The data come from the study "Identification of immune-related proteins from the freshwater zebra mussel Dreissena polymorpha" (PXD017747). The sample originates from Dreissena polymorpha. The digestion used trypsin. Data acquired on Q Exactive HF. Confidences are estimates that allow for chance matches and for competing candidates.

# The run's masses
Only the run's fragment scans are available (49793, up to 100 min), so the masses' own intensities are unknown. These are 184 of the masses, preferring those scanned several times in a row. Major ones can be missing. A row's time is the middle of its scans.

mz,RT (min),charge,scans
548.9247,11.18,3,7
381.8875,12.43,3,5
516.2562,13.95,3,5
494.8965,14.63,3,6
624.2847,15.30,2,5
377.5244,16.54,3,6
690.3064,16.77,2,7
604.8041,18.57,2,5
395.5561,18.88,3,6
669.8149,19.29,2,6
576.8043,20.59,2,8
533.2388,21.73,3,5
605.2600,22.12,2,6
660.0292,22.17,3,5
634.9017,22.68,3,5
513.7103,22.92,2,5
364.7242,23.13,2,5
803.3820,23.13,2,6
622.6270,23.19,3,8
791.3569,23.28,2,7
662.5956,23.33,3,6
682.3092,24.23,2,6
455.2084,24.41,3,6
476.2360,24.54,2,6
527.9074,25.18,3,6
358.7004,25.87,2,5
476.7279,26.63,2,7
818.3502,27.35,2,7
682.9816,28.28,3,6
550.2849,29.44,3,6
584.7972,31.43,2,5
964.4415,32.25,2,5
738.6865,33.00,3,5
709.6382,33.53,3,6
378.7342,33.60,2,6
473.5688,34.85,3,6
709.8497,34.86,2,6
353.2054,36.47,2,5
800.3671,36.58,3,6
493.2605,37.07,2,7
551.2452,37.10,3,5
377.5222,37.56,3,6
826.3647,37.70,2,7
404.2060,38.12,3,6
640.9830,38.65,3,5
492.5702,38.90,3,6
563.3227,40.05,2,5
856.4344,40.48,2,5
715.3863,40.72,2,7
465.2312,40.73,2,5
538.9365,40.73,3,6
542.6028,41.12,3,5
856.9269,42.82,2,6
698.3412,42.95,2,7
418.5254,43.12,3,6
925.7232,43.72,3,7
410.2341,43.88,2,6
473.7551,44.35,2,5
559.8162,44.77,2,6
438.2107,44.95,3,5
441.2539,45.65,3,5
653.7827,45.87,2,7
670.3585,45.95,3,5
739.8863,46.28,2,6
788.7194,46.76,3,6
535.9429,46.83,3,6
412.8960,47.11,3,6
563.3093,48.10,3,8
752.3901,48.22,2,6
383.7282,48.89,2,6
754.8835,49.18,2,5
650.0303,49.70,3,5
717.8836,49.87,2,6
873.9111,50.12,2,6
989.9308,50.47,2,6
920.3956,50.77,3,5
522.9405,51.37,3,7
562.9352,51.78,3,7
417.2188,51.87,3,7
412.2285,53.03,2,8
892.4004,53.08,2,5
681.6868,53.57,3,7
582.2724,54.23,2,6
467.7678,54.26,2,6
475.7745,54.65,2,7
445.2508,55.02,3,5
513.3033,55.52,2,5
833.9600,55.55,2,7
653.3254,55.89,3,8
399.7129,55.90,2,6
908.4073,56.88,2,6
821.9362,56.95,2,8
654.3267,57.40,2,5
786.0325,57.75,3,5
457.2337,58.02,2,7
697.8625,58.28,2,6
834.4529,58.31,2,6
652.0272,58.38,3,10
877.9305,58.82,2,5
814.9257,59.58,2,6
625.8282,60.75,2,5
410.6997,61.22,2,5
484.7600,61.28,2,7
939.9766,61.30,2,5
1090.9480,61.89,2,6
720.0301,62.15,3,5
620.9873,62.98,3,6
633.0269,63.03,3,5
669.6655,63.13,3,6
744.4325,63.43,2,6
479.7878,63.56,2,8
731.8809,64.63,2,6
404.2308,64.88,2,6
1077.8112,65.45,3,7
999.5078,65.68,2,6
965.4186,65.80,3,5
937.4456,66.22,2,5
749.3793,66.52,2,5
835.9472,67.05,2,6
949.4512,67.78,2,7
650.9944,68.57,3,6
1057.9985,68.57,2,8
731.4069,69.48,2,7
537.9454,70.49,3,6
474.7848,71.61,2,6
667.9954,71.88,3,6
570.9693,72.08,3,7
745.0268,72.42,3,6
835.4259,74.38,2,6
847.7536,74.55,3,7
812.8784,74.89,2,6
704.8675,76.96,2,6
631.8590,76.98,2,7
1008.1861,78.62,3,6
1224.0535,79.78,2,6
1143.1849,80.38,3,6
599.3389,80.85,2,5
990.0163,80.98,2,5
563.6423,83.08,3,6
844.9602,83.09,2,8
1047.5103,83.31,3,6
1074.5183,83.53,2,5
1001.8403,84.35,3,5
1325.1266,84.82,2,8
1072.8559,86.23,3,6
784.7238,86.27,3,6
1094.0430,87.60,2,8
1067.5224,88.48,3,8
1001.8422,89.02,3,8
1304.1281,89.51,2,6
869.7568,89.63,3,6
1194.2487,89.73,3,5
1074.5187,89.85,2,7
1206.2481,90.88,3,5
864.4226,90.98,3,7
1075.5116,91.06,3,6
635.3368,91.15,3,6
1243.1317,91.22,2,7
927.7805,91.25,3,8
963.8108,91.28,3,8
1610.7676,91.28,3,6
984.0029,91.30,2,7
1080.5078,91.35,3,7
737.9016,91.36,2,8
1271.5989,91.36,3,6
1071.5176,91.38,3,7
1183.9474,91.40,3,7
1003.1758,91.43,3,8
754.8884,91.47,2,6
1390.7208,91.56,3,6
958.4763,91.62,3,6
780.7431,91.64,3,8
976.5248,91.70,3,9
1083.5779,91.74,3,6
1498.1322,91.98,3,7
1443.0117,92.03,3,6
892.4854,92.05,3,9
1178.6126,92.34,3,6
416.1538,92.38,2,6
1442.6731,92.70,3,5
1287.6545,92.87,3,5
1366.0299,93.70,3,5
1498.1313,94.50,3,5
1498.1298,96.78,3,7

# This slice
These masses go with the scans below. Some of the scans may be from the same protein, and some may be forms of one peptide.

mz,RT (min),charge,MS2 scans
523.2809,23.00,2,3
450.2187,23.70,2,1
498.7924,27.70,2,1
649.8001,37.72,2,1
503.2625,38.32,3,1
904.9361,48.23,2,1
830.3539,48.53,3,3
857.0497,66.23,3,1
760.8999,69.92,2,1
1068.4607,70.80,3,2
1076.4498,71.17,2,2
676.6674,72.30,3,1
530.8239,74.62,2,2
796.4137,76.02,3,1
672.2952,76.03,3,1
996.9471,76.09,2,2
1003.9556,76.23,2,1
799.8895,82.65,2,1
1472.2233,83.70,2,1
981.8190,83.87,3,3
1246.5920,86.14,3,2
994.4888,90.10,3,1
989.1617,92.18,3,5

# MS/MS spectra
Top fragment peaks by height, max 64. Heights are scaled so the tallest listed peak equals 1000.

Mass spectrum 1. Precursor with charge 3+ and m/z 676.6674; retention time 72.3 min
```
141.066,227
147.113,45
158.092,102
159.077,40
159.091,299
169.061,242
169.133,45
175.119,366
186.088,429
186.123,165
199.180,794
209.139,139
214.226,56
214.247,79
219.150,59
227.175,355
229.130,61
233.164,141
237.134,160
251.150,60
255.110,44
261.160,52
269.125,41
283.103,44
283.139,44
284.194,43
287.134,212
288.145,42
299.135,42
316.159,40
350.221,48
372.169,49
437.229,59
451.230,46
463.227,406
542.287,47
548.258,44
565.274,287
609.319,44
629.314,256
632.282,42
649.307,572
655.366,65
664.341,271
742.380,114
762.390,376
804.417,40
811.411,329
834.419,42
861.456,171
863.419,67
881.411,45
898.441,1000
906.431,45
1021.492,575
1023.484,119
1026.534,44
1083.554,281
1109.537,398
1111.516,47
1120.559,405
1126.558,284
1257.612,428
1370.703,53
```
Peptide: ANTGQWIHVC[Carbamidomethyl]VLWSSNR
Certainty: secure
From: Sushi, von Willebrand factor type A, EGF and pentraxin domain-containing protein 1 (DPMN_082738, A0A9D3Y9T2)
Fragment matches:
  175.119 y1 +R
  463.227 y4 +SSN
  649.307 y5 +W
  762.390 y6 +L
  861.456 y7 +V
  1021.492 y8 +C[Carbamidomethyl]
  1120.559 y9 +V
  1257.612 y10 +H
  629.314 y10 2+
  1370.703 y11 +I
  186.088 b2 +AN
  287.134 b3 +T
  632.282 y5-NH3
  834.419 y13-NH3 2+
  169.061 b2-NH3
  269.125 b3-H2O
  158.092 a2
  141.066 internal-TG-H2O
  159.077 internal-TG
  209.139 internal-HV-CO
  237.134 internal-HV
  251.150 internal-IH
  350.221 internal-IHV
  372.169 internal-GQW
  437.229 internal-WIH
  159.091 Imm-W

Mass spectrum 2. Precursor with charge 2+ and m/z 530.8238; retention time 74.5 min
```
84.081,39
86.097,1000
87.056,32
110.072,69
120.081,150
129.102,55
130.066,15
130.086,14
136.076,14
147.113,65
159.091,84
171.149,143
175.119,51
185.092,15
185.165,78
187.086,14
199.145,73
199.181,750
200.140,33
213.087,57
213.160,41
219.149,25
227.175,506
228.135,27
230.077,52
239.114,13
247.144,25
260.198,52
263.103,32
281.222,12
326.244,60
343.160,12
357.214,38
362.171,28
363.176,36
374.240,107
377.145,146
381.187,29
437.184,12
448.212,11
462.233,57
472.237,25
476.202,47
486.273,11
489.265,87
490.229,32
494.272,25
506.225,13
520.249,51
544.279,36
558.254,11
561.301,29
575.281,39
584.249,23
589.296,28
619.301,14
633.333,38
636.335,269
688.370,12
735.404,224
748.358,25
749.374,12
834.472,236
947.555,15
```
Peptide: LLVVFDNIK
Certainty: secure
From: Sushi, von Willebrand factor type A, EGF and pentraxin domain-containing protein 1 (DPMN_082738, A0A9D3Y9T2)
Fragment matches:
  147.113 y1 +K
  260.198 y2 +I
  374.240 y3 +N
  489.265 y4 +D
  636.335 y5 +F
  735.404 y6 +V
  834.472 y7 +V
  947.555 y8 +L
  227.175 b2 +LL
  326.244 b3 +V
  129.102 y1-H2O
  130.086 y1-NH3
  357.214 y3-NH3
  472.237 y4-NH3
  199.181 a2
  171.149 internal-VV-CO
  185.165 internal-LV-CO
  199.145 internal-VV
  200.140 internal-NI-CO
  213.160 internal-LV
  219.149 internal-VF-CO
  228.135 internal-NI
  230.077 internal-DN
  247.144 internal-VF
  263.103 internal-FD
  343.160 internal-DNI
  362.171 internal-VFD
  377.145 internal-FDN
  490.229 internal-FDNI
  84.081 Imm-K-NH3
  86.097 Imm-L/I
  87.056 Imm-N
  120.081 Imm-F
Looks chimeric with: AAHTLWPDLFM[Oxidation]DR, charge 3, m/z 530.26; its peaks: y1 175.119, b4 381.187, y3 437.184, b5 494.272, y4 584.249

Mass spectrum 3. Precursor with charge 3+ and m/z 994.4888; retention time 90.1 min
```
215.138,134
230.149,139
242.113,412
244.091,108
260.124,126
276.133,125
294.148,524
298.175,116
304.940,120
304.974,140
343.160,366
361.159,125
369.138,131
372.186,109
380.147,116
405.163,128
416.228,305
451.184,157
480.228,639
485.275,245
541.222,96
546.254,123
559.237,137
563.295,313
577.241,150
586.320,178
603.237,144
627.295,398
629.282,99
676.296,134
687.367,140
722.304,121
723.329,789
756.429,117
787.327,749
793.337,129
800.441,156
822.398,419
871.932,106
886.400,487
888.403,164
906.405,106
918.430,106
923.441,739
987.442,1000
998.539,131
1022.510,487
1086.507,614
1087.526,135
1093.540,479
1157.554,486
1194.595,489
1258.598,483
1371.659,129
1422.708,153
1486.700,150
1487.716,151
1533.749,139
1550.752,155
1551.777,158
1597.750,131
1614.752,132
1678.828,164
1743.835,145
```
Peptide: TASTTDYALTTIKQDLTAVTVC[Carbamidomethyl]FWM[Oxidation]K
Certainty: secure
From: Sushi, von Willebrand factor type A, EGF and pentraxin domain-containing protein 1 (DPMN_082738, A0A9D3Y9T2)
Fragment matches:
  294.148 y2 +M[Oxidation]K
  480.228 y3 +W
  627.295 y4 +F
  787.327 y5 +C[Carbamidomethyl]
  886.400 y6 +V
  987.442 y7 +T
  1086.507 y8 +V
  1157.554 y9 +A
  1258.598 y10 +T
  1371.659 y11 +L
  1486.700 y12 +D
  1614.752 y13 +Q
  871.932 y14 2+ +K
  260.124 b3 +TAS
  577.241 b6 +TTD
  230.149 y2-CH4SO
  416.228 y3-CH4SO
  563.295 y4-CH4SO
  723.329 y5-CH4SO
  822.398 y6-CH4SO
  923.441 y7-CH4SO
  1022.510 y8-CH4SO
  1422.708 y12-CH4SO
  1597.750 y13-NH3
  1194.595 y20-NH3 2+
  242.113 b3-H2O
  343.160 b4-H2O
  559.237 b6-H2O
  722.304 b7-H2O
  793.337 b8-H2O
  906.405 b9-H2O
  215.138 internal-LT
  244.091 internal-QD
  372.186 internal-KQD
  380.147 internal-TDY
  405.163 internal-STTD
  451.184 internal-TDYA
  1487.716 y12 isotope

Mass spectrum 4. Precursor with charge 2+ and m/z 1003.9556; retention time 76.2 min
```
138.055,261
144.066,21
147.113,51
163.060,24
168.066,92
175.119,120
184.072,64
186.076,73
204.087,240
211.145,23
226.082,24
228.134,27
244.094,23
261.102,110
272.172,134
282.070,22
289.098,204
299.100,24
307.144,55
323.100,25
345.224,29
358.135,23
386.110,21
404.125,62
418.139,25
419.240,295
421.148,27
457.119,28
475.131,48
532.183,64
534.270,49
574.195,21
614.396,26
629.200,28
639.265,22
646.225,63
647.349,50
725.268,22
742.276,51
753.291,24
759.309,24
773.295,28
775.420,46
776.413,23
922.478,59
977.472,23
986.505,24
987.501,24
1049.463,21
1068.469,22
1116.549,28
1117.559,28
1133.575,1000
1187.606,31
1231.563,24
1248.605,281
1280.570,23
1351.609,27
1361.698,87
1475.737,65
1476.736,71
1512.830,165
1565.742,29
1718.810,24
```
Peptide: NC[Propionamide]DQNIDPNFQLDFPR
Certainty: favoured
From: Sushi, von Willebrand factor type A, EGF and pentraxin domain-containing protein 1 (DPMN_082738, A0A9D3Y9T2), if the peptide is right
Fragment matches:
  175.119 y1 +R
  272.172 y2 +P
  419.240 y3 +F
  534.270 y4 +D
  647.349 y5 +L
  775.420 y6 +Q
  922.478 y7 +F
  1133.575 y9 +PN
  1248.605 y10 +D
  1361.698 y11 +I
  1475.737 y12 +N
  1718.810 y14 +DQ
  289.098 b2 +NC[Propionamide]
  404.125 b3 +D
  532.183 b4 +Q
  646.225 b5 +N
  759.309 b6 +I
  1116.549 y9-NH3
  1231.563 y10-NH3
  386.110 b3-H2O
  629.200 b5-NH3
  742.276 b6-NH3
  261.102 a2
  228.134 internal-NI
  244.094 internal-DQ
  358.135 internal-DQN
  418.139 internal-C[Propionamide]DQ
  1117.559 y9-NH3 isotope
  1476.736 y12 isotope

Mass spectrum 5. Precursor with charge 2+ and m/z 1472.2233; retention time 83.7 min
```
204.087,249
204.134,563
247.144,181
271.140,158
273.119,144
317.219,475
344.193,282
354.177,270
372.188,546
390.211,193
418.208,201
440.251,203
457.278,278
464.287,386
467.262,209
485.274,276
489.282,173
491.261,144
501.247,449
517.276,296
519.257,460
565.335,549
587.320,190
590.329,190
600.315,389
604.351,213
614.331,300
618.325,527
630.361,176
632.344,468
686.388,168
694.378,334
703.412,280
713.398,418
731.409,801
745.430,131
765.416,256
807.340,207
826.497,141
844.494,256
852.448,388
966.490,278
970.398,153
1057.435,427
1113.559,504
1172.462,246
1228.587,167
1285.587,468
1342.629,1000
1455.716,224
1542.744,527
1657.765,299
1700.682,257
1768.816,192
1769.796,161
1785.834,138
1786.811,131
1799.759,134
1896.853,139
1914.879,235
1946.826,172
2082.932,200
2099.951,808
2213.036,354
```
Peptide: ITGGGVFVIGQEQDSLGGDFNSAETFIGK
Certainty: secure
From: Sushi, von Willebrand factor type A, EGF and pentraxin domain-containing protein 1 (DPMN_082738, A0A9D3Y9T2)
Fragment matches:
  204.134 y2 +GK
  317.219 y3 +I
  464.287 y4 +F
  565.335 y5 +T
  694.378 y6 +E
  765.416 y7 +A
  852.448 y8 +S
  966.490 y9 +N
  1113.559 y10 +F
  1228.587 y11 +D
  1342.629 y13 +GG
  1455.716 y14 +L
  1542.744 y15 +S
  1657.765 y16 +D
  1785.834 y17 +Q
  1914.879 y18 +E
  2099.951 y20 +GQ
  2213.036 y21 +I
  485.274 b6
  632.344 b7 +F
  731.409 b8 +V
  844.494 b9 +I
  1768.816 y17-NH3
  1896.853 y18-H2O
  2082.932 y20-NH3
  467.262 b6-H2O
  614.331 b7-H2O
  713.398 b8-H2O
  457.278 a6
  604.351 a7
  703.412 a8
  247.144 internal-VF
  271.140 internal-GGGV
  273.119 internal-NSA

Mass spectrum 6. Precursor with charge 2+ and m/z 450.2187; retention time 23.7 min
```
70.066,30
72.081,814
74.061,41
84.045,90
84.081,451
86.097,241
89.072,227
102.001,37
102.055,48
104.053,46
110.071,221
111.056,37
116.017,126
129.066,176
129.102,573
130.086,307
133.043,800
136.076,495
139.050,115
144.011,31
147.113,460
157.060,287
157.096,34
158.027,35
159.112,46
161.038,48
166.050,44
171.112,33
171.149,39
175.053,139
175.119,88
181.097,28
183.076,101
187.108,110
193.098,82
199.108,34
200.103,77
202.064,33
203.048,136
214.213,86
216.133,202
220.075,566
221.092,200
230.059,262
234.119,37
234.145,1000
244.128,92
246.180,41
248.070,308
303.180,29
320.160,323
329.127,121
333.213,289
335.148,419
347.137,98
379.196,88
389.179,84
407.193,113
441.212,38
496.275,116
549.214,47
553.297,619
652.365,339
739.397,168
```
Peptide: C[Carbamidomethyl]SVGYVSK
Certainty: secure
From: Sushi, von Willebrand factor type A, EGF and pentraxin domain-containing protein 1 (DPMN_082738, A0A9D3Y9T2)
Fragment matches:
  147.113 y1 +K
  234.145 y2 +S
  333.213 y3 +V
  496.275 y4 +Y
  553.297 y5 +G
  652.365 y6 +V
  739.397 y7 +S
  248.070 b2 +C[Carbamidomethyl]S
  347.137 b3 +V
  129.102 y1-H2O
  130.086 y1-NH3
  216.133 y2-H2O
  230.059 b2-H2O
  329.127 b3-H2O
  549.214 b5-H2O
  133.043 a1
  220.075 a2
  441.212 p-H2O 2+
  157.096 internal-VG
  159.112 internal-SV-CO
  187.108 internal-SV
  193.098 internal-GY-CO
  221.092 internal-GY
  244.128 internal-SVG
  320.160 internal-VGY
  407.193 internal-SVGY
  72.081 Imm-V
  84.081 Imm-K-NH3
  136.076 Imm-Y

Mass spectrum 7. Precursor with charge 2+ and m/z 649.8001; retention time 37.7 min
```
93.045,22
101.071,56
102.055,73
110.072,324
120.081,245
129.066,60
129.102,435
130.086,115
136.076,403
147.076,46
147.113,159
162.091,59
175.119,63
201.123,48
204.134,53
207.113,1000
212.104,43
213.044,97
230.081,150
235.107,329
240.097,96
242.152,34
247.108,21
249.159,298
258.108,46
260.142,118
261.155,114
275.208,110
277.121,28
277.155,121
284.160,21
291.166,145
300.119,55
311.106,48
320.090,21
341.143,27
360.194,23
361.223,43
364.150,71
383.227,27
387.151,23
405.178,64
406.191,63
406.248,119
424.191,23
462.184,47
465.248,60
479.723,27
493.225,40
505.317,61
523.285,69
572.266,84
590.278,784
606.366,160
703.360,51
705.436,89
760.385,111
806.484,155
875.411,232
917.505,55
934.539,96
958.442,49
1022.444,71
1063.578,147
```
Peptide: IYM[Oxidation]N[Deamidated]GIPSDSGK
Certainty: secure
From: Sushi, von Willebrand factor type A, EGF and pentraxin domain-containing protein 1 (DPMN_082738, A0A9D3Y9T2)
Fragment matches:
  147.113 y1 +K
  204.134 y2 +G
  291.166 y3 +S
  406.191 y4 +D
  493.225 y5 +S
  590.278 y6 +P
  703.360 y7 +I
  760.385 y8 +G
  875.411 y9 +N[Deamidated]
  1022.444 y10 +M[Oxidation]
  277.155 b2 +IY
  424.191 b3 +M[Oxidation]
  129.102 y1-H2O
  130.086 y1-NH3
  572.266 y6-H2O
  958.442 y10-CH4SO
  360.194 b3-CH4SO
  249.159 a2
  300.119 internal-PSD
  320.090 internal-M[Oxidation]N[Deamidated]G
  387.151 internal-PSDS
  136.076 Imm-Y

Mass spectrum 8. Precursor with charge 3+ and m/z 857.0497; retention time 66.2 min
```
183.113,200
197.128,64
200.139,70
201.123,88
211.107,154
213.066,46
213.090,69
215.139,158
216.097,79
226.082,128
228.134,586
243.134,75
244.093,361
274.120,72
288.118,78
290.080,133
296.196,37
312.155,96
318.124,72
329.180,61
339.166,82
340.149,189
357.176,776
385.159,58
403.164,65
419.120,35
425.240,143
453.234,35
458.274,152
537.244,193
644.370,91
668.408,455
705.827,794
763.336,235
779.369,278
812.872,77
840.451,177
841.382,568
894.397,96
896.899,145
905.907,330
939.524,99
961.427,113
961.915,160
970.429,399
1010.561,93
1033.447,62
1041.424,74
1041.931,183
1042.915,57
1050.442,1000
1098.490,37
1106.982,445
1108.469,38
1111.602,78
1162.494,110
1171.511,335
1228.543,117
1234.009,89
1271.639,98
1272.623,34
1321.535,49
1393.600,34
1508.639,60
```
Peptide: INELC[Carbamidomethyl]EEGVDC[Carbamidomethyl]SIRDLETTC[Carbamidomethyl]R
Certainty: secure
From: Sushi, von Willebrand factor type A, EGF and pentraxin domain-containing protein 1 (DPMN_082738, A0A9D3Y9T2)
Fragment matches:
  537.244 y4
  779.369 y6 +LE
  894.397 y7 +D
  705.827 y11 2+
  763.336 y12 2+ +D
  812.872 y13 2+ +V
  841.382 y14 2+ +G
  905.907 y15 2+ +E
  970.429 y16 2+ +E
  1050.442 y17 2+ +C[Carbamidomethyl]
  1106.982 y18 2+ +L
  1171.511 y19 2+ +E
  228.134 b2 +IN
  357.176 b3 +E
  318.124 y2-NH3
  1508.639 y12-NH3
  896.899 y15-H2O 2+
  961.427 y16-H2O 2+
  961.915 y16-NH3 2+
  1041.931 y17-NH3 2+
  1162.494 y19-H2O 2+
  211.107 b2-NH3
  339.166 b3-H2O
  340.149 b3-NH3
  453.234 b4-NH3
  200.139 a2
  329.180 a3
  183.113 internal-SI-H2O
  201.123 internal-SI
  215.139 internal-EL-CO
  216.097 internal-NE-CO
  226.082 internal-NE-H2O
  243.134 internal-EL
  244.093 internal-NE
  274.120 internal-LC[Carbamidomethyl]
  290.080 internal-C[Carbamidomethyl]E
  403.164 internal-ELC[Carbamidomethyl]
  419.120 internal-C[Carbamidomethyl]EE

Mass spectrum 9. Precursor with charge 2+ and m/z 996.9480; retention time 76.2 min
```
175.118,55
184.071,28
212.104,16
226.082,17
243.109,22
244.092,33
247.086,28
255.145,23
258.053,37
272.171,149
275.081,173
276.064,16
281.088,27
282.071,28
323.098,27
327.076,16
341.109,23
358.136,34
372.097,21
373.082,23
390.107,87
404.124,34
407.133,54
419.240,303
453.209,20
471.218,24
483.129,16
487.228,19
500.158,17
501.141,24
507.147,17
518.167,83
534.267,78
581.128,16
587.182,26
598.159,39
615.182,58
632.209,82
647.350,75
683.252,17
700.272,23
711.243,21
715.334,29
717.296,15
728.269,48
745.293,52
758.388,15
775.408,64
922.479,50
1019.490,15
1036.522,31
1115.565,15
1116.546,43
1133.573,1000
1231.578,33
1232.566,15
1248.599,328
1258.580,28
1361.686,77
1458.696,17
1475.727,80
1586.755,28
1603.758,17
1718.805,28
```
Peptide: NC[Carbamidomethyl]DQNIDPNFQLDFPR
Certainty: secure
From: Sushi, von Willebrand factor type A, EGF and pentraxin domain-containing protein 1 (DPMN_082738, A0A9D3Y9T2)
Fragment matches:
  175.118 y1 +R
  272.171 y2 +P
  419.240 y3 +F
  534.267 y4 +D
  647.350 y5 +L
  775.408 y6 +Q
  922.479 y7 +F
  1036.522 y8 +N
  1133.573 y9 +P
  1248.599 y10 +D
  1361.686 y11 +I
  1475.727 y12 +N
  1718.805 y14 +DQ
  275.081 b2 +NC[Carbamidomethyl]
  390.107 b3 +D
  518.167 b4 +Q
  632.209 b5 +N
  745.293 b6 +I
  255.145 y2-NH3
  758.388 y6-NH3
  1019.490 y8-NH3
  1115.565 y9-H2O
  1116.546 y9-NH3
  1231.578 y10-NH3
  1458.696 y12-NH3
  1586.755 y13-NH3
  258.053 b2-NH3
  372.097 b3-H2O
  373.082 b3-NH3
  500.158 b4-H2O
  501.141 b4-NH3
  615.182 b5-NH3
  728.269 b6-NH3
  247.086 a2
  717.296 a6
  212.104 internal-PN
  243.109 internal-QN
  244.092 internal-DQ
  276.064 internal-C[Carbamidomethyl]D
  358.136 internal-DQN
  404.124 internal-C[Carbamidomethyl]DQ
  471.218 internal-DQNI
  487.228 internal-PNFQ

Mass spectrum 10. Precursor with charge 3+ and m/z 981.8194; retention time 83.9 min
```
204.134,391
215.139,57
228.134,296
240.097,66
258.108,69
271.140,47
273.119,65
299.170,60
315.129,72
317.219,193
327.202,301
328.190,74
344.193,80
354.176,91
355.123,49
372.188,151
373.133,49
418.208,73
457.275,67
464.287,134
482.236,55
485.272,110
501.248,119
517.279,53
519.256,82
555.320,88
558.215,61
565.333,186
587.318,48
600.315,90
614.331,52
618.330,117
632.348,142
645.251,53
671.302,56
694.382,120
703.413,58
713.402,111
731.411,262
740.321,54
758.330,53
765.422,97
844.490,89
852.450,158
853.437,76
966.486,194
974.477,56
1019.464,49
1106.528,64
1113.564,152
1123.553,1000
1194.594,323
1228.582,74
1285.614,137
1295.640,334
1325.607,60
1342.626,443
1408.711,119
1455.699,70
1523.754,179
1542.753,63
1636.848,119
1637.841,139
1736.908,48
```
Same neutral mass as scan 5, at another charge and at about the same time. The peaks in common include scan 5's y7, y8, y9, y10, y11, y13, y14 and y15.
Peptide: ITGGGVFVIGQEQDSLGGDFNSAETFIGK
Certainty: secure
From: Sushi, von Willebrand factor type A, EGF and pentraxin domain-containing protein 1 (DPMN_082738, A0A9D3Y9T2)
Fragment matches:
  204.134 y2 +GK
  317.219 y3 +I
  464.287 y4 +F
  565.333 y5 +T
  694.382 y6 +E
  765.422 y7 +A
  852.450 y8 +S
  966.486 y9 +N
  1113.564 y10 +F
  1228.582 y11 +D
  1285.614 y12 +G
  1342.626 y13 +G
  1455.699 y14 +L
  1542.753 y15 +S
  215.139 b2 +IT
  485.272 b6
  632.348 b7 +F
  731.411 b8 +V
  844.490 b9 +I
  418.208 y8-NH3 2+
  1325.607 y13-NH3
  614.331 b7-H2O
  713.402 b8-H2O
  457.275 a6
  703.413 a8
  240.097 internal-QE-H2O
  258.108 internal-QE
  271.140 internal-GGGV
  273.119 internal-NSA
  299.170 internal-IGQ
  315.129 internal-GQE
  355.123 internal-EQD-H2O
  373.133 internal-EQD
Looks chimeric with: NIVLDLTAPSGITWGSYR, charge 2, m/z 982.02; its peaks: b2 228.134, b3 327.202, y4 482.236, y10 1123.553, y11 1194.594, y12 1295.640, y14 1523.754

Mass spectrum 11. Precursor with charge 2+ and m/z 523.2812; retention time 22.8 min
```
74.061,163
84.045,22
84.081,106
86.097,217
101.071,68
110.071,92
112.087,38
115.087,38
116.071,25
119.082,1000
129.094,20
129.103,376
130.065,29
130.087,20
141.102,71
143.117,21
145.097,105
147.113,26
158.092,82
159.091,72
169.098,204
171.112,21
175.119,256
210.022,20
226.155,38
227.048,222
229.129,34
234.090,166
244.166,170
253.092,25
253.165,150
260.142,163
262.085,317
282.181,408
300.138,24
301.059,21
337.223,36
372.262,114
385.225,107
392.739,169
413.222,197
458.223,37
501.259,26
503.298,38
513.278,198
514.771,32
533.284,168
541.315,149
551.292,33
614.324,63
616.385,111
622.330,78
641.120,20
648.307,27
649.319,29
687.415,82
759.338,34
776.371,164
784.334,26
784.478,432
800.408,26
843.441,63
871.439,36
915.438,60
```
Peptide: TC[Carbamidomethyl]PALMKPK
Certainty: secure
From: Sushi, von Willebrand factor type A, EGF and pentraxin domain-containing protein 1 (DPMN_082738, A0A9D3Y9T2)
Fragment matches:
  147.113 y1 +K
  244.166 y2 +P
  372.262 y3 +K
  503.298 y4 +M
  616.385 y5 +L
  687.415 y6 +A
  784.478 y7 +P
  392.739 y7 2+
  262.085 b2 +TC[Carbamidomethyl]
  129.103 y1-H2O
  130.087 y1-NH3
  226.155 y2-H2O
  74.061 a1
  234.090 a2
  514.771 p-NH3 2+
  282.181 internal-PAL
  413.222 internal-PALM
  541.315 internal-PALMK
  84.081 Imm-K-NH3
  86.097 Imm-L/I
Looks chimeric with: LRQDTWAR, charge 2, m/z 523.28; its peaks: y1 175.119, b4 513.278, y4 533.284, b5 614.324, y5 648.307, y6 776.371, b6 800.408, b7 871.439

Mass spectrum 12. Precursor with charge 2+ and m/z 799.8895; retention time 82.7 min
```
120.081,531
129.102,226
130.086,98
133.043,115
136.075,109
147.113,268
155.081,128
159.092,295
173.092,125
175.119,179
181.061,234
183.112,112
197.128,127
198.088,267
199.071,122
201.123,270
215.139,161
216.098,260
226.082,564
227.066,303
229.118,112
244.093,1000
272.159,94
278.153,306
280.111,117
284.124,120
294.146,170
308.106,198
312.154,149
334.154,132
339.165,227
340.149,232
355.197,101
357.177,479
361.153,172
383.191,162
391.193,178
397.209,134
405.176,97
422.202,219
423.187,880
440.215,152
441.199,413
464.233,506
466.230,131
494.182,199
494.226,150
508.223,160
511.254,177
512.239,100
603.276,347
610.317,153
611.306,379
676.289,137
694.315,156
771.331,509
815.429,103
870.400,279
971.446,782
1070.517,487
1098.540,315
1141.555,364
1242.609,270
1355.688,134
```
Peptide: QDLTAVTVC[Carbamidomethyl]FWMK
Certainty: secure
From: Sushi, von Willebrand factor type A, EGF and pentraxin domain-containing protein 1 (DPMN_082738, A0A9D3Y9T2)
Fragment matches:
  147.113 y1 +K
  278.153 y2 +M
  464.233 y3 +W
  611.306 y4 +F
  771.331 y5 +C[Carbamidomethyl]
  870.400 y6 +V
  971.446 y7 +T
  1070.517 y8 +V
  1141.555 y9 +A
  1242.609 y10 +T
  1355.688 y11 +L
  244.093 b2 +QD
  357.177 b3 +L
  129.102 y1-H2O
  130.086 y1-NH3
  226.082 b2-H2O
  227.066 b2-NH3
  339.165 b3-H2O
  340.149 b3-NH3
  440.215 b4-H2O
  441.199 b4-NH3
  511.254 b5-H2O
  512.239 b5-NH3
  610.317 b6-H2O
  216.098 a2
  155.081 internal-TA-H2O
  173.092 internal-TA
  183.112 internal-VT-H2O
  197.128 internal-LT-H2O
  201.123 internal-VT
  215.139 internal-LT
  229.118 internal-DL
  272.159 internal-TAV
  280.111 internal-C[Carbamidomethyl]F-CO
  308.106 internal-C[Carbamidomethyl]F
  334.154 internal-FW
  361.153 internal-TVC[Carbamidomethyl]
  494.182 internal-C[Carbamidomethyl]FW
  508.223 internal-TVC[Carbamidomethyl]F
  120.081 Imm-F
  133.043 Imm-C(cam)
  159.092 Imm-W
Looks chimeric with: GGESDSETIELALPADLVPDSER, charge 3, m/z 800.72; its peaks: y1 175.119, y3 391.193, y5 603.276, y7 815.429, y10 1098.540

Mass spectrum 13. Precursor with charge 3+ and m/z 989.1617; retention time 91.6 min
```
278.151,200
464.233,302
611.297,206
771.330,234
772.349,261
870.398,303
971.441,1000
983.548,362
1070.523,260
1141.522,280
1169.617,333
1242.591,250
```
Relative to scan 3, the neutral mass is about 15.98 Da lighter. Shifted by that mass: that scan's y5 to 771.330, y7 to 971.441, y8 to 1070.523, y10 to 1242.591.
Peptide: TASTTDYALTTIKQDLTAVTVC[Carbamidomethyl]FWMK
Certainty: probable
From: Sushi, von Willebrand factor type A, EGF and pentraxin domain-containing protein 1 (DPMN_082738, A0A9D3Y9T2)
Fragment matches:
  278.151 y2 +MK
  464.233 y3 +W
  611.297 y4 +F
  771.330 y5 +C[Carbamidomethyl]
  870.398 y6 +V
  971.441 y7 +T
  1070.523 y8 +V
  1242.591 y10 +TA

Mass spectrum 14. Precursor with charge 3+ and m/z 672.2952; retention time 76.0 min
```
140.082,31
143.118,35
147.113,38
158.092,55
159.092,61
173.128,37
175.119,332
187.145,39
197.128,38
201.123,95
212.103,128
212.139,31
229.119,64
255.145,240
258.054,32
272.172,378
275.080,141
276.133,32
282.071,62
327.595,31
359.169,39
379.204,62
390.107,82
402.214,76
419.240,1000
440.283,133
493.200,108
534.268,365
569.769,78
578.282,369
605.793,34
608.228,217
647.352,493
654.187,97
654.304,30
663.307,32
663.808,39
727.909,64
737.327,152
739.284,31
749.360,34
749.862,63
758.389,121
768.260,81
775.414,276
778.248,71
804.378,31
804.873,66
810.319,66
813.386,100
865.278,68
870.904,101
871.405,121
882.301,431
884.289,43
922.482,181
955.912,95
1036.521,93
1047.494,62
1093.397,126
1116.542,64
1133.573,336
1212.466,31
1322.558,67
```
Compared with scan 9, the neutral mass is about 21.98 Da heavier. Shared peaks include scan 9's y2, y3, y4, y5, y6, y7, y8 and y9.
Peptide: NC[Carbamidomethyl]DQNIDPNFQLDFPR and a sodium ion in place of a proton (+21.982 Da), position not fixed by the fragments
Certainty: probable
From: Sushi, von Willebrand factor type A, EGF and pentraxin domain-containing protein 1 (DPMN_082738, A0A9D3Y9T2)
Fragment matches:
  175.119 y1 +R
  272.172 y2 +P
  419.240 y3 +F
  534.268 y4 +D
  647.352 y5 +L
  775.414 y6 +Q
  922.482 y7 +F
  1036.521 y8 +N
  1133.573 y9 +P
  749.360 y12 2+ +NID[Cation:Na]
  813.386 y13 2+ +Q
  870.904 y14 2+ +D
  275.080 b2 +NC[Carbamidomethyl]
  390.107 b3 +D
  882.301 b7
  1093.397 b9 +PN
  158.092 y1-NH3
  255.145 y2-NH3
  402.214 y3-NH3
  758.389 y6-NH3
  379.204 y6-H2O 2+
  1116.542 y9-NH3
  804.378 y13-H2O 2+
  804.873 y13-NH3 2+
  258.054 b2-NH3
  865.278 b7-NH3
  201.123 internal-LD-CO
  212.103 internal-PN
  229.119 internal-LD
  276.133 internal-FQ
  359.169 internal-PNF
  493.200 internal-QNID[Cation:Na]
  871.405 y14 2+ isotope

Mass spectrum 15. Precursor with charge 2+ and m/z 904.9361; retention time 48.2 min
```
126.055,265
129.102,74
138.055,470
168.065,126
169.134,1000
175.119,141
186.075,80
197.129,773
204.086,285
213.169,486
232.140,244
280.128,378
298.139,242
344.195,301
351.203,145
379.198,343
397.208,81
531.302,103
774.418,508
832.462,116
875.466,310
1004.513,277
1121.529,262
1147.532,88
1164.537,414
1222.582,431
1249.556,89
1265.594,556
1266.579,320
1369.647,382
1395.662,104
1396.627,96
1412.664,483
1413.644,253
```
Peptide: EAPVFTC[Carbamidomethyl]ETGSVQK[Carbamyl]GR
Certainty: probable
From: Sushi, von Willebrand factor type A, EGF and pentraxin domain-containing protein 1 (DPMN_082738, A0A9D3Y9T2)
Fragment matches:
  175.119 y1 +R
  232.140 y2 +G
  531.302 y4 +QK[Carbamyl]
  774.418 y7 +GSV
  875.466 y8 +T
  1004.513 y9 +E
  1164.537 y10 +C[Carbamidomethyl]
  1265.594 y11 +T
  1412.664 y12 +F
  298.139 b3 +EAP
  397.208 b4 +V
  1147.532 y10-NH3
  280.128 b3-H2O
  379.198 b4-H2O
  169.134 internal-PV-CO
  197.129 internal-PV
  344.195 internal-PVF

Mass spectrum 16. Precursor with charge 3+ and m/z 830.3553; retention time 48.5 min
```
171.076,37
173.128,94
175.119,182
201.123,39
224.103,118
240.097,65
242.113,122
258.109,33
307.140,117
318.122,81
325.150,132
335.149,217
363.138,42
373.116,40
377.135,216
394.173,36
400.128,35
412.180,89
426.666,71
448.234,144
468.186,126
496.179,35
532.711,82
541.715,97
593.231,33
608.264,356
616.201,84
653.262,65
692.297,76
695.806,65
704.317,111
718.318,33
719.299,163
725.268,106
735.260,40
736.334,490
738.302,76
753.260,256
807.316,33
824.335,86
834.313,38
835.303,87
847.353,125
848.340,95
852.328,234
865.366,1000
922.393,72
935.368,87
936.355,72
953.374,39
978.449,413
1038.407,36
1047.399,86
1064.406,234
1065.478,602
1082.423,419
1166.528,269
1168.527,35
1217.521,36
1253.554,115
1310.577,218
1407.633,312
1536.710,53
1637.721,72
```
Peptide: C[Carbamidomethyl]PDENHVTEPGSTSIEQC[Carbamidomethyl]LC[Carbamidomethyl]R
Certainty: secure
From: Sushi, von Willebrand factor type A, EGF and pentraxin domain-containing protein 1 (DPMN_082738, A0A9D3Y9T2)
Fragment matches:
  175.119 y1 +R
  335.149 y2 +C[Carbamidomethyl]
  448.234 y3 +L
  608.264 y4 +C[Carbamidomethyl]
  865.366 y6 +EQ
  978.449 y7 +I
  1065.478 y8 +S
  1166.528 y9 +T
  1253.554 y10 +S
  1310.577 y11 +G
  1407.633 y12 +P
  704.317 y12 2+
  1637.721 y14 +TE
  373.116 b3 +C[Carbamidomethyl]PD
  616.201 b5 +EN
  753.260 b6 +H
  377.135 b6 2+
  852.328 b7 +V
  426.666 b7 2+
  953.374 b8 +T
  1082.423 b9 +E
  541.715 b9 2+
  318.122 y2-NH3
  719.299 y5-NH3
  847.353 y6-H2O
  848.340 y6-NH3
  695.806 y12-NH3 2+
  735.260 b6-H2O
  834.313 b7-H2O
  835.303 b7-NH3
  935.368 b8-H2O
  936.355 b8-NH3
  468.186 b8-H2O 2+
  1064.406 b9-H2O
  532.711 b9-H2O 2+
  653.262 b12-H2O 2+
  725.268 a6
  824.335 a7
  173.128 internal-VT-CO
  201.123 internal-VT
  224.103 internal-PGS-H2O
  240.097 internal-EQ-H2O
  242.113 internal-PGS
  258.109 internal-EQ
  496.179 internal-DENH
  593.231 internal-PDENH
  692.297 internal-PDENHV

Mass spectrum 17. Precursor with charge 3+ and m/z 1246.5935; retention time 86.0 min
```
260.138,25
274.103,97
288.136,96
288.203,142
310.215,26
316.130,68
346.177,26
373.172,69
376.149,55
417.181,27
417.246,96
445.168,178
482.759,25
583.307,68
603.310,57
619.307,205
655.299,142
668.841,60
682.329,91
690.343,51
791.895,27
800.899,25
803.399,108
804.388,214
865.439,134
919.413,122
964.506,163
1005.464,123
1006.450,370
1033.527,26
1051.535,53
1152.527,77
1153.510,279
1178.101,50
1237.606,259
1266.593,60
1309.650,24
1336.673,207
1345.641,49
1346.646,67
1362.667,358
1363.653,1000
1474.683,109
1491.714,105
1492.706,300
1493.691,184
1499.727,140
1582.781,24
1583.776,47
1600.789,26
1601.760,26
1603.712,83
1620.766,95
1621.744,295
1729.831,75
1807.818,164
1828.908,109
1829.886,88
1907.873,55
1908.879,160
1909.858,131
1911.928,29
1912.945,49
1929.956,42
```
Peptide: C[Carbamidomethyl]FHPLPIVSADVYTEVTWEEPLFSDNSGEELR via the M+1 peak
Certainty: secure
From: Sushi, von Willebrand factor type A, EGF and pentraxin domain-containing protein 1 (DPMN_082738, A0A9D3Y9T2)
Fragment matches:
  288.203 y2 +LR
  417.246 y3 +E
  603.310 y5 +GE
  690.343 y6 +S
  804.388 y7 +N
  919.413 y8 +D
  1006.450 y9 +S
  1153.510 y10 +F
  1266.593 y11 +L
  1363.653 y12 +P
  682.329 y12 2+
  1492.706 y13 +E
  1621.744 y14 +E
  1807.818 y15 +W
  1908.879 y16 +T
  445.168 b3 +C[Carbamidomethyl]FH
  655.299 b5 +PL
  865.439 b7 +PI
  964.506 b8 +V
  482.759 b8 2+
  1051.535 b9 +S
  1237.606 b11 +AD
  619.307 b11 2+
  1336.673 b12 +V
  668.841 b12 2+
  1499.727 b13 +Y
  1600.789 b14 +T
  800.899 b14 2+
  1729.831 b15 +E
  1828.908 b16 +V
  1929.956 b17 +T
  1345.641 y12-H2O
  1474.683 y13-H2O
  1603.712 y14-H2O
  1033.527 b9-H2O
  1582.781 b14-H2O
  791.895 b14-H2O 2+
  1911.928 b17-H2O
  260.138 internal-TW-CO
  274.103 internal-SAD
  288.136 internal-TW
  310.215 internal-PIV
  316.130 internal-WE
  373.172 internal-VSAD
  417.181 internal-TWE
  583.307 internal-PIVSAD
  1346.646 y12-H2O isotope
  1583.776 b14-H2O isotope
  1912.945 b17-H2O isotope

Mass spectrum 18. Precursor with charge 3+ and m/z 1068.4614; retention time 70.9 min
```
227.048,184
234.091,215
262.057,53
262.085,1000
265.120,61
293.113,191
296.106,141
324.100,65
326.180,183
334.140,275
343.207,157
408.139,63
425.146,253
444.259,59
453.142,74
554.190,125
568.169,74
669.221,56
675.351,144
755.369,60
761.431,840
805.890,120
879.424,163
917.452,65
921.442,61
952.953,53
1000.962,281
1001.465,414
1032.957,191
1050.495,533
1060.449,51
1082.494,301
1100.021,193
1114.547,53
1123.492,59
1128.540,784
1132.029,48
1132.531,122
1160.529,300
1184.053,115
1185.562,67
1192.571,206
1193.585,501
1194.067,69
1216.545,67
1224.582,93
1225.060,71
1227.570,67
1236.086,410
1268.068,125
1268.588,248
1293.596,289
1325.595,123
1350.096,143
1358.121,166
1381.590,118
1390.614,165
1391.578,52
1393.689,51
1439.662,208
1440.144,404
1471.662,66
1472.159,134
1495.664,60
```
Peptide: TC[Carbamidomethyl]YEDSQGVVC[Carbamidomethyl]M[Oxidation]FTC[Carbamidomethyl]RPGYDFAVTPAR
Certainty: secure
From: Sushi, von Willebrand factor type A, EGF and pentraxin domain-containing protein 1 (DPMN_082738, A0A9D3Y9T2)
Fragment matches:
  343.207 y3 +PAR
  444.259 y4 +T
  761.431 y7 +FAV
  1193.585 y11
  675.351 y12 2+ +R
  755.369 y13 2+ +C[Carbamidomethyl]
  805.890 y14 2+ +T
  879.424 y15 2+ +F
  952.953 y16 2+ +M[Oxidation]
  1032.957 y17 2+ +C[Carbamidomethyl]
  1082.494 y18 2+ +V
  1132.029 y19 2+ +V
  1160.529 y20 2+ +G
  1224.582 y21 2+ +Q
  1268.068 y22 2+ +S
  1325.595 y23 2+ +D
  1471.662 y25 2+ +YE
  262.085 b2 +TC[Carbamidomethyl]
  425.146 b3 +Y
  554.190 b4 +E
  669.221 b5 +D
  326.180 y3-NH3
  1000.962 y17-CH4SO 2+
  1050.495 y18-CH4SO 2+
  1100.021 y19-CH4SO 2+
  1123.492 y19-NH3 2+
  1128.540 y20-CH4SO 2+
  1192.571 y21-CH4SO 2+
  1236.086 y22-CH4SO 2+
  1293.596 y23-CH4SO 2+
  1381.590 y24-NH3 2+
  234.091 a2
  265.120 internal-YE-CO
  293.113 internal-YE
  296.106 internal-C[Carbamidomethyl]Y-CO
  324.100 internal-C[Carbamidomethyl]Y
  334.140 internal-DFA
  408.139 internal-YED
  453.142 internal-C[Carbamidomethyl]YE
  568.169 internal-C[Carbamidomethyl]YED
  1001.465 y17-CH4SO 2+ isotope
  1132.531 y19 2+ isotope
  1472.159 y25 2+ isotope

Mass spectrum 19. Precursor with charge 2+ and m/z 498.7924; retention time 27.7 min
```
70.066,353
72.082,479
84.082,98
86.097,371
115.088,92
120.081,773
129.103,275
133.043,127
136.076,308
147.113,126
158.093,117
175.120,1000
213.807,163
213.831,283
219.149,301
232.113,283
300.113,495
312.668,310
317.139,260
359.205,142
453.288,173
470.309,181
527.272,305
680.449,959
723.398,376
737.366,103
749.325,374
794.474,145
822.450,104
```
Peptide: C[Carbamidomethyl]RPLPVVR
Certainty: secure
From: Sushi, von Willebrand factor type A, EGF and pentraxin domain-containing protein 1 (DPMN_082738, A0A9D3Y9T2)
Fragment matches:
  175.120 y1 +R
  470.309 y4 +PVV
  680.449 y6 +PL
  317.139 b2 +C[Carbamidomethyl]R
  527.272 b4 +PL
  312.668 b5 2+ +P
  723.398 b6 +V
  158.093 y1-NH3
  453.288 y4-NH3
  300.113 b2-NH3
  133.043 a1
  70.066 Imm-P
  72.082 Imm-V
  86.097 Imm-L/I

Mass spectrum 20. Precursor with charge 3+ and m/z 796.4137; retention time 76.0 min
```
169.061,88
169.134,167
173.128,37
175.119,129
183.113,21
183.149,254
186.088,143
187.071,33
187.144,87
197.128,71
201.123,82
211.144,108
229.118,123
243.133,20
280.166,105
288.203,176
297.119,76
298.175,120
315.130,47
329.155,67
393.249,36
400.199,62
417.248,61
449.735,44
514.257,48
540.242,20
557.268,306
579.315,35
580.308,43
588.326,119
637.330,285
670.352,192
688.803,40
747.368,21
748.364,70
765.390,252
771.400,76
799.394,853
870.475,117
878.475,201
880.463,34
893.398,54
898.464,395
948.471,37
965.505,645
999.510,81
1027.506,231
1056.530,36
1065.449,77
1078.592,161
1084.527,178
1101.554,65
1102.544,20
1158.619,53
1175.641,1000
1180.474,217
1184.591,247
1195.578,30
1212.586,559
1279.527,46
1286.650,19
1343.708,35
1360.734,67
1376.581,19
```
Peptide: RGDLDLEVEGQPLSLQGYELR
Certainty: secure
From: Sushi, von Willebrand factor type A, EGF and pentraxin domain-containing protein 1 (DPMN_082738, A0A9D3Y9T2)
Fragment matches:
  175.119 y1 +R
  288.203 y2 +L
  417.248 y3 +E
  580.308 y4 +Y
  637.330 y5 +G
  765.390 y6 +Q
  878.475 y7 +L
  965.505 y8 +S
  1078.592 y9 +L
  1175.641 y10 +P
  588.326 y10 2+
  1360.734 y12 +GQ
  329.155 b3 +RGD
  557.268 b5 +LD
  670.352 b6 +L
  799.394 b7 +E
  400.199 b7 2+
  898.464 b8 +V
  449.735 b8 2+
  1027.506 b9 +E
  514.257 b9 2+
  1084.527 b10 +G
  1212.586 b11 +Q
  748.364 y6-NH3
  948.471 y8-NH3
  1158.619 y10-NH3
  579.315 y10-H2O 2+
  540.242 b5-NH3
  771.400 a7
  999.510 a9
  1056.530 a10
  1184.591 a11
  169.061 internal-EG-H2O
  173.128 internal-LS-CO
  183.113 internal-LS-H2O
  183.149 internal-PL-CO
  186.088 internal-GQ
  187.071 internal-EG
  201.123 internal-LS
  211.144 internal-PL
  229.118 internal-DL
  243.133 internal-LE
  280.166 internal-PLS-H2O
  297.119 internal-EGQ-H2O
  298.175 internal-PLS
  315.130 internal-EGQ

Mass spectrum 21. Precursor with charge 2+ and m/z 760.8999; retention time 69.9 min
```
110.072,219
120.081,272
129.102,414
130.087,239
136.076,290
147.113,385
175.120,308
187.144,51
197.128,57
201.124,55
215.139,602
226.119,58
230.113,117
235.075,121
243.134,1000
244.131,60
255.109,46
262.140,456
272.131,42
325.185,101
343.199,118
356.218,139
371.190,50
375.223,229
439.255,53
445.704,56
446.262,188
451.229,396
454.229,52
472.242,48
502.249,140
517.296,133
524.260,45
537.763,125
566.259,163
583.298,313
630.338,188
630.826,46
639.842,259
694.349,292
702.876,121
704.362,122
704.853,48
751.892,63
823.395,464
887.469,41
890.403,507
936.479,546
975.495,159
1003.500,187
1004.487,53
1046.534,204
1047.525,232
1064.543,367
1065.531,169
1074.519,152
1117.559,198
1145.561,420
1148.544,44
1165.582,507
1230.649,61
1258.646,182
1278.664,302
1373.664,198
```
Peptide: IELTQLEKDFER
Certainty: secure
From: Sushi, von Willebrand factor type A, EGF and pentraxin domain-containing protein 1 (DPMN_082738, A0A9D3Y9T2)
Fragment matches:
  175.120 y1 +R
  451.229 y3 +FE
  566.259 y4 +D
  694.349 y5 +K
  823.395 y6 +E
  936.479 y7 +L
  1064.543 y8 +Q
  1165.582 y9 +T
  583.298 y9 2+
  1278.664 y10 +L
  639.842 y10 2+
  704.362 y11 2+ +E
  243.134 b2 +IE
  356.218 b3 +L
  1046.534 y8-H2O
  1047.525 y8-NH3
  524.260 y8-NH3 2+
  1148.544 y9-NH3
  630.826 y10-H2O 2+
  439.255 b4-H2O
  215.139 a2
  751.892 p-H2O 2+
  230.113 internal-TQ
  244.131 internal-KD
  325.185 internal-LTQ-H2O
  343.199 internal-LTQ
  371.190 internal-QLE
  472.242 internal-ELTQ
  120.081 Imm-F

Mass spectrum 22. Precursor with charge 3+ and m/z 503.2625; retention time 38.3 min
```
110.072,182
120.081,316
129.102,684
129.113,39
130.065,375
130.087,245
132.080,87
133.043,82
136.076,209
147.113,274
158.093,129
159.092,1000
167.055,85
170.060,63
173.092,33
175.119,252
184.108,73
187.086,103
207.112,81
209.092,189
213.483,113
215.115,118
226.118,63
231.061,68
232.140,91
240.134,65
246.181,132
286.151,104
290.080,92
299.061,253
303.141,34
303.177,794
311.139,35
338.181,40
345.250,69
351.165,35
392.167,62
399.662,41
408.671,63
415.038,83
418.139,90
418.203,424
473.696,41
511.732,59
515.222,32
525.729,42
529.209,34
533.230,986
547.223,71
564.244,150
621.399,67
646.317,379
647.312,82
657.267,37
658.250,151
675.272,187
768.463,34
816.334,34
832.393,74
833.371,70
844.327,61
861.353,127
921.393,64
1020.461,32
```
Peptide: NKAEC[Carbamidomethyl]HFYIVVK
Certainty: secure
From: Sushi, von Willebrand factor type A, EGF and pentraxin domain-containing protein 1 (DPMN_082738, A0A9D3Y9T2)
Fragment matches:
  147.113 y1 +K
  246.181 y2 +V
  345.250 y3 +V
  621.399 y5 +YI
  768.463 y6 +F
  525.729 b8 2+
  129.102 y1-H2O
  130.087 y1-NH3
  226.118 b2-NH3
  110.072 Imm-H
  120.081 Imm-F
  133.043 Imm-C(cam)
  136.076 Imm-Y
Looks chimeric with: KEC[Carbamidomethyl]EQWLDDAGR, charge 3, m/z 502.89; its peaks: y1 175.119, y2 232.140, y3 303.177, y4 418.203, y5 533.230, y6 646.317, b5 675.272, y7 832.393, b6 861.353

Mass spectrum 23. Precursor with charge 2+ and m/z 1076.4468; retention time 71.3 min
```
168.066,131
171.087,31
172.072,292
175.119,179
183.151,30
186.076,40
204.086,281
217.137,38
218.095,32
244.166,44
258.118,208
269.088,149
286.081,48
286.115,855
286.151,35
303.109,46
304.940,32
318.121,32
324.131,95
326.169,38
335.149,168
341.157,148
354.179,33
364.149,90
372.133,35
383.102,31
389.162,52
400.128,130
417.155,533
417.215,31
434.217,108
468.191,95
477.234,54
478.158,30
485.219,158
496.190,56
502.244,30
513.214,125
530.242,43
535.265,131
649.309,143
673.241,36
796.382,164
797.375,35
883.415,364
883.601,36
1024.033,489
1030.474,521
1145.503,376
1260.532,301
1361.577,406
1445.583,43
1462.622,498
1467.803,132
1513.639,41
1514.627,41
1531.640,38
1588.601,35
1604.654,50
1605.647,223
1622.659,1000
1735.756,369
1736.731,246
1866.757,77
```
Peptide: NGNMIC[Carbamidomethyl]TTDDFSFNTVC[Carbamidomethyl]R
Certainty: secure
From: Sushi, von Willebrand factor type A, EGF and pentraxin domain-containing protein 1 (DPMN_082738, A0A9D3Y9T2)
Fragment matches:
  175.119 y1 +R
  335.149 y2 +C[Carbamidomethyl]
  434.217 y3 +V
  535.265 y4 +T
  649.309 y5 +N
  796.382 y6 +F
  883.415 y7 +S
  1030.474 y8 +F
  1145.503 y9 +D
  1260.532 y10 +D
  1361.577 y11 +T
  1462.622 y12 +T
  1622.659 y13 +C[Carbamidomethyl]
  172.072 b2 +NG
  286.115 b3 +N
  417.155 b4 +M
  530.242 b5 +I
  318.121 y2-NH3
  1604.654 y13-H2O
  269.088 b3-NH3
  400.128 b4-NH3
  513.214 b5-NH3
  673.241 b6-NH3
  258.118 a3
  389.162 a4
  502.244 a5
  303.109 internal-GNM
  478.158 internal-C[Carbamidomethyl]TTD

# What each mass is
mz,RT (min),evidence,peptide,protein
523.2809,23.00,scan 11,TC[Carbamidomethyl]PALMKPK,"Sushi, von Willebrand factor type A, EGF and pentraxin domain-containing protein 1 (A0A9D3Y9T2)"
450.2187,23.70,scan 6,C[Carbamidomethyl]SVGYVSK,"Sushi, von Willebrand factor type A, EGF and pentraxin domain-containing protein 1 (A0A9D3Y9T2)"
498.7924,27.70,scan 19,C[Carbamidomethyl]RPLPVVR,"Sushi, von Willebrand factor type A, EGF and pentraxin domain-containing protein 1 (A0A9D3Y9T2)"
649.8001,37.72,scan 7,IYM[Oxidation]N[Deamidated]GIPSDSGK,"Sushi, von Willebrand factor type A, EGF and pentraxin domain-containing protein 1 (A0A9D3Y9T2)"
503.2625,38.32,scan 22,NKAEC[Carbamidomethyl]HFYIVVK,"Sushi, von Willebrand factor type A, EGF and pentraxin domain-containing protein 1 (A0A9D3Y9T2)"
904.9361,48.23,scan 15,EAPVFTC[Carbamidomethyl]ETGSVQK[Carbamyl]GR,"Sushi, von Willebrand factor type A, EGF and pentraxin domain-containing protein 1 (A0A9D3Y9T2)"
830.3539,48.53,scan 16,C[Carbamidomethyl]PDENHVTEPGSTSIEQC[Carbamidomethyl]LC[Carbamidomethyl]R,"Sushi, von Willebrand factor type A, EGF and pentraxin domain-containing protein 1 (A0A9D3Y9T2)"
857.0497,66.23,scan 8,INELC[Carbamidomethyl]EEGVDC[Carbamidomethyl]SIRDLETTC[Carbamidomethyl]R,"Sushi, von Willebrand factor type A, EGF and pentraxin domain-containing protein 1 (A0A9D3Y9T2)"
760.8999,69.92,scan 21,IELTQLEKDFER,"Sushi, von Willebrand factor type A, EGF and pentraxin domain-containing protein 1 (A0A9D3Y9T2)"
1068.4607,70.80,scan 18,TC[Carbamidomethyl]YEDSQGVVC[Carbamidomethyl]M[Oxidation]FTC[Carbamidomethyl]RPGYDFAVTPAR,"Sushi, von Willebrand factor type A, EGF and pentraxin domain-containing protein 1 (A0A9D3Y9T2)"
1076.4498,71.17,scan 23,NGNMIC[Carbamidomethyl]TTDDFSFNTVC[Carbamidomethyl]R,"Sushi, von Willebrand factor type A, EGF and pentraxin domain-containing protein 1 (A0A9D3Y9T2)"
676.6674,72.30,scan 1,ANTGQWIHVC[Carbamidomethyl]VLWSSNR,"Sushi, von Willebrand factor type A, EGF and pentraxin domain-containing protein 1 (A0A9D3Y9T2)"
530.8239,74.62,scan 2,LLVVFDNIK,"Sushi, von Willebrand factor type A, EGF and pentraxin domain-containing protein 1 (A0A9D3Y9T2)"
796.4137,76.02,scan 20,RGDLDLEVEGQPLSLQGYELR,"Sushi, von Willebrand factor type A, EGF and pentraxin domain-containing protein 1 (A0A9D3Y9T2)"
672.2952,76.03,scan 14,"NC[Carbamidomethyl]DQNIDPNFQLDFPR, carrying a sodium ion in place of a proton (+21.982 Da) at an undetermined site","Sushi, von Willebrand factor type A, EGF and pentraxin domain-containing protein 1 (A0A9D3Y9T2)"
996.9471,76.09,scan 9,NC[Carbamidomethyl]DQNIDPNFQLDFPR,"Sushi, von Willebrand factor type A, EGF and pentraxin domain-containing protein 1 (A0A9D3Y9T2)"
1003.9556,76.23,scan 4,NC[Propionamide]DQNIDPNFQLDFPR (uncertain),"Sushi, von Willebrand factor type A, EGF and pentraxin domain-containing protein 1 (A0A9D3Y9T2), if the peptide is right"
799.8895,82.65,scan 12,QDLTAVTVC[Carbamidomethyl]FWMK,"Sushi, von Willebrand factor type A, EGF and pentraxin domain-containing protein 1 (A0A9D3Y9T2)"
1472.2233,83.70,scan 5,ITGGGVFVIGQEQDSLGGDFNSAETFIGK,"Sushi, von Willebrand factor type A, EGF and pentraxin domain-containing protein 1 (A0A9D3Y9T2)"
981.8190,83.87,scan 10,ITGGGVFVIGQEQDSLGGDFNSAETFIGK,"Sushi, von Willebrand factor type A, EGF and pentraxin domain-containing protein 1 (A0A9D3Y9T2)"
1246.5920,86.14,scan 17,C[Carbamidomethyl]FHPLPIVSADVYTEVTWEEPLFSDNSGEELR via the M+1 peak,"Sushi, von Willebrand factor type A, EGF and pentraxin domain-containing protein 1 (A0A9D3Y9T2)"
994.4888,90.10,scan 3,TASTTDYALTTIKQDLTAVTVC[Carbamidomethyl]FWM[Oxidation]K,"Sushi, von Willebrand factor type A, EGF and pentraxin domain-containing protein 1 (A0A9D3Y9T2)"
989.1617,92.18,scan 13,TASTTDYALTTIKQDLTAVTVC[Carbamidomethyl]FWMK,"Sushi, von Willebrand factor type A, EGF and pentraxin domain-containing protein 1 (A0A9D3Y9T2)"

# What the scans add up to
- Scans 1, 2, 3, 5, 6, 7, 8, 9, 10, 11, 12, 13, 14, 15, 16, 17, 18, 19, 20, 21, 22 and 23: 19 peptides of Sushi, von Willebrand factor type A, EGF and pentraxin domain-containing protein 1 (DPMN_082738, A0A9D3Y9T2). These scans cover residues 343-363, 438-464, 499-506, 632-643, 653-684, 738-764, 812-823, 829-849, 920-928, 937-973, 1086-1093, 1387-1428, 1473-1489, 1494-1505 and 1513-1541 of its 3661 residues. Scan 4 may belong here too.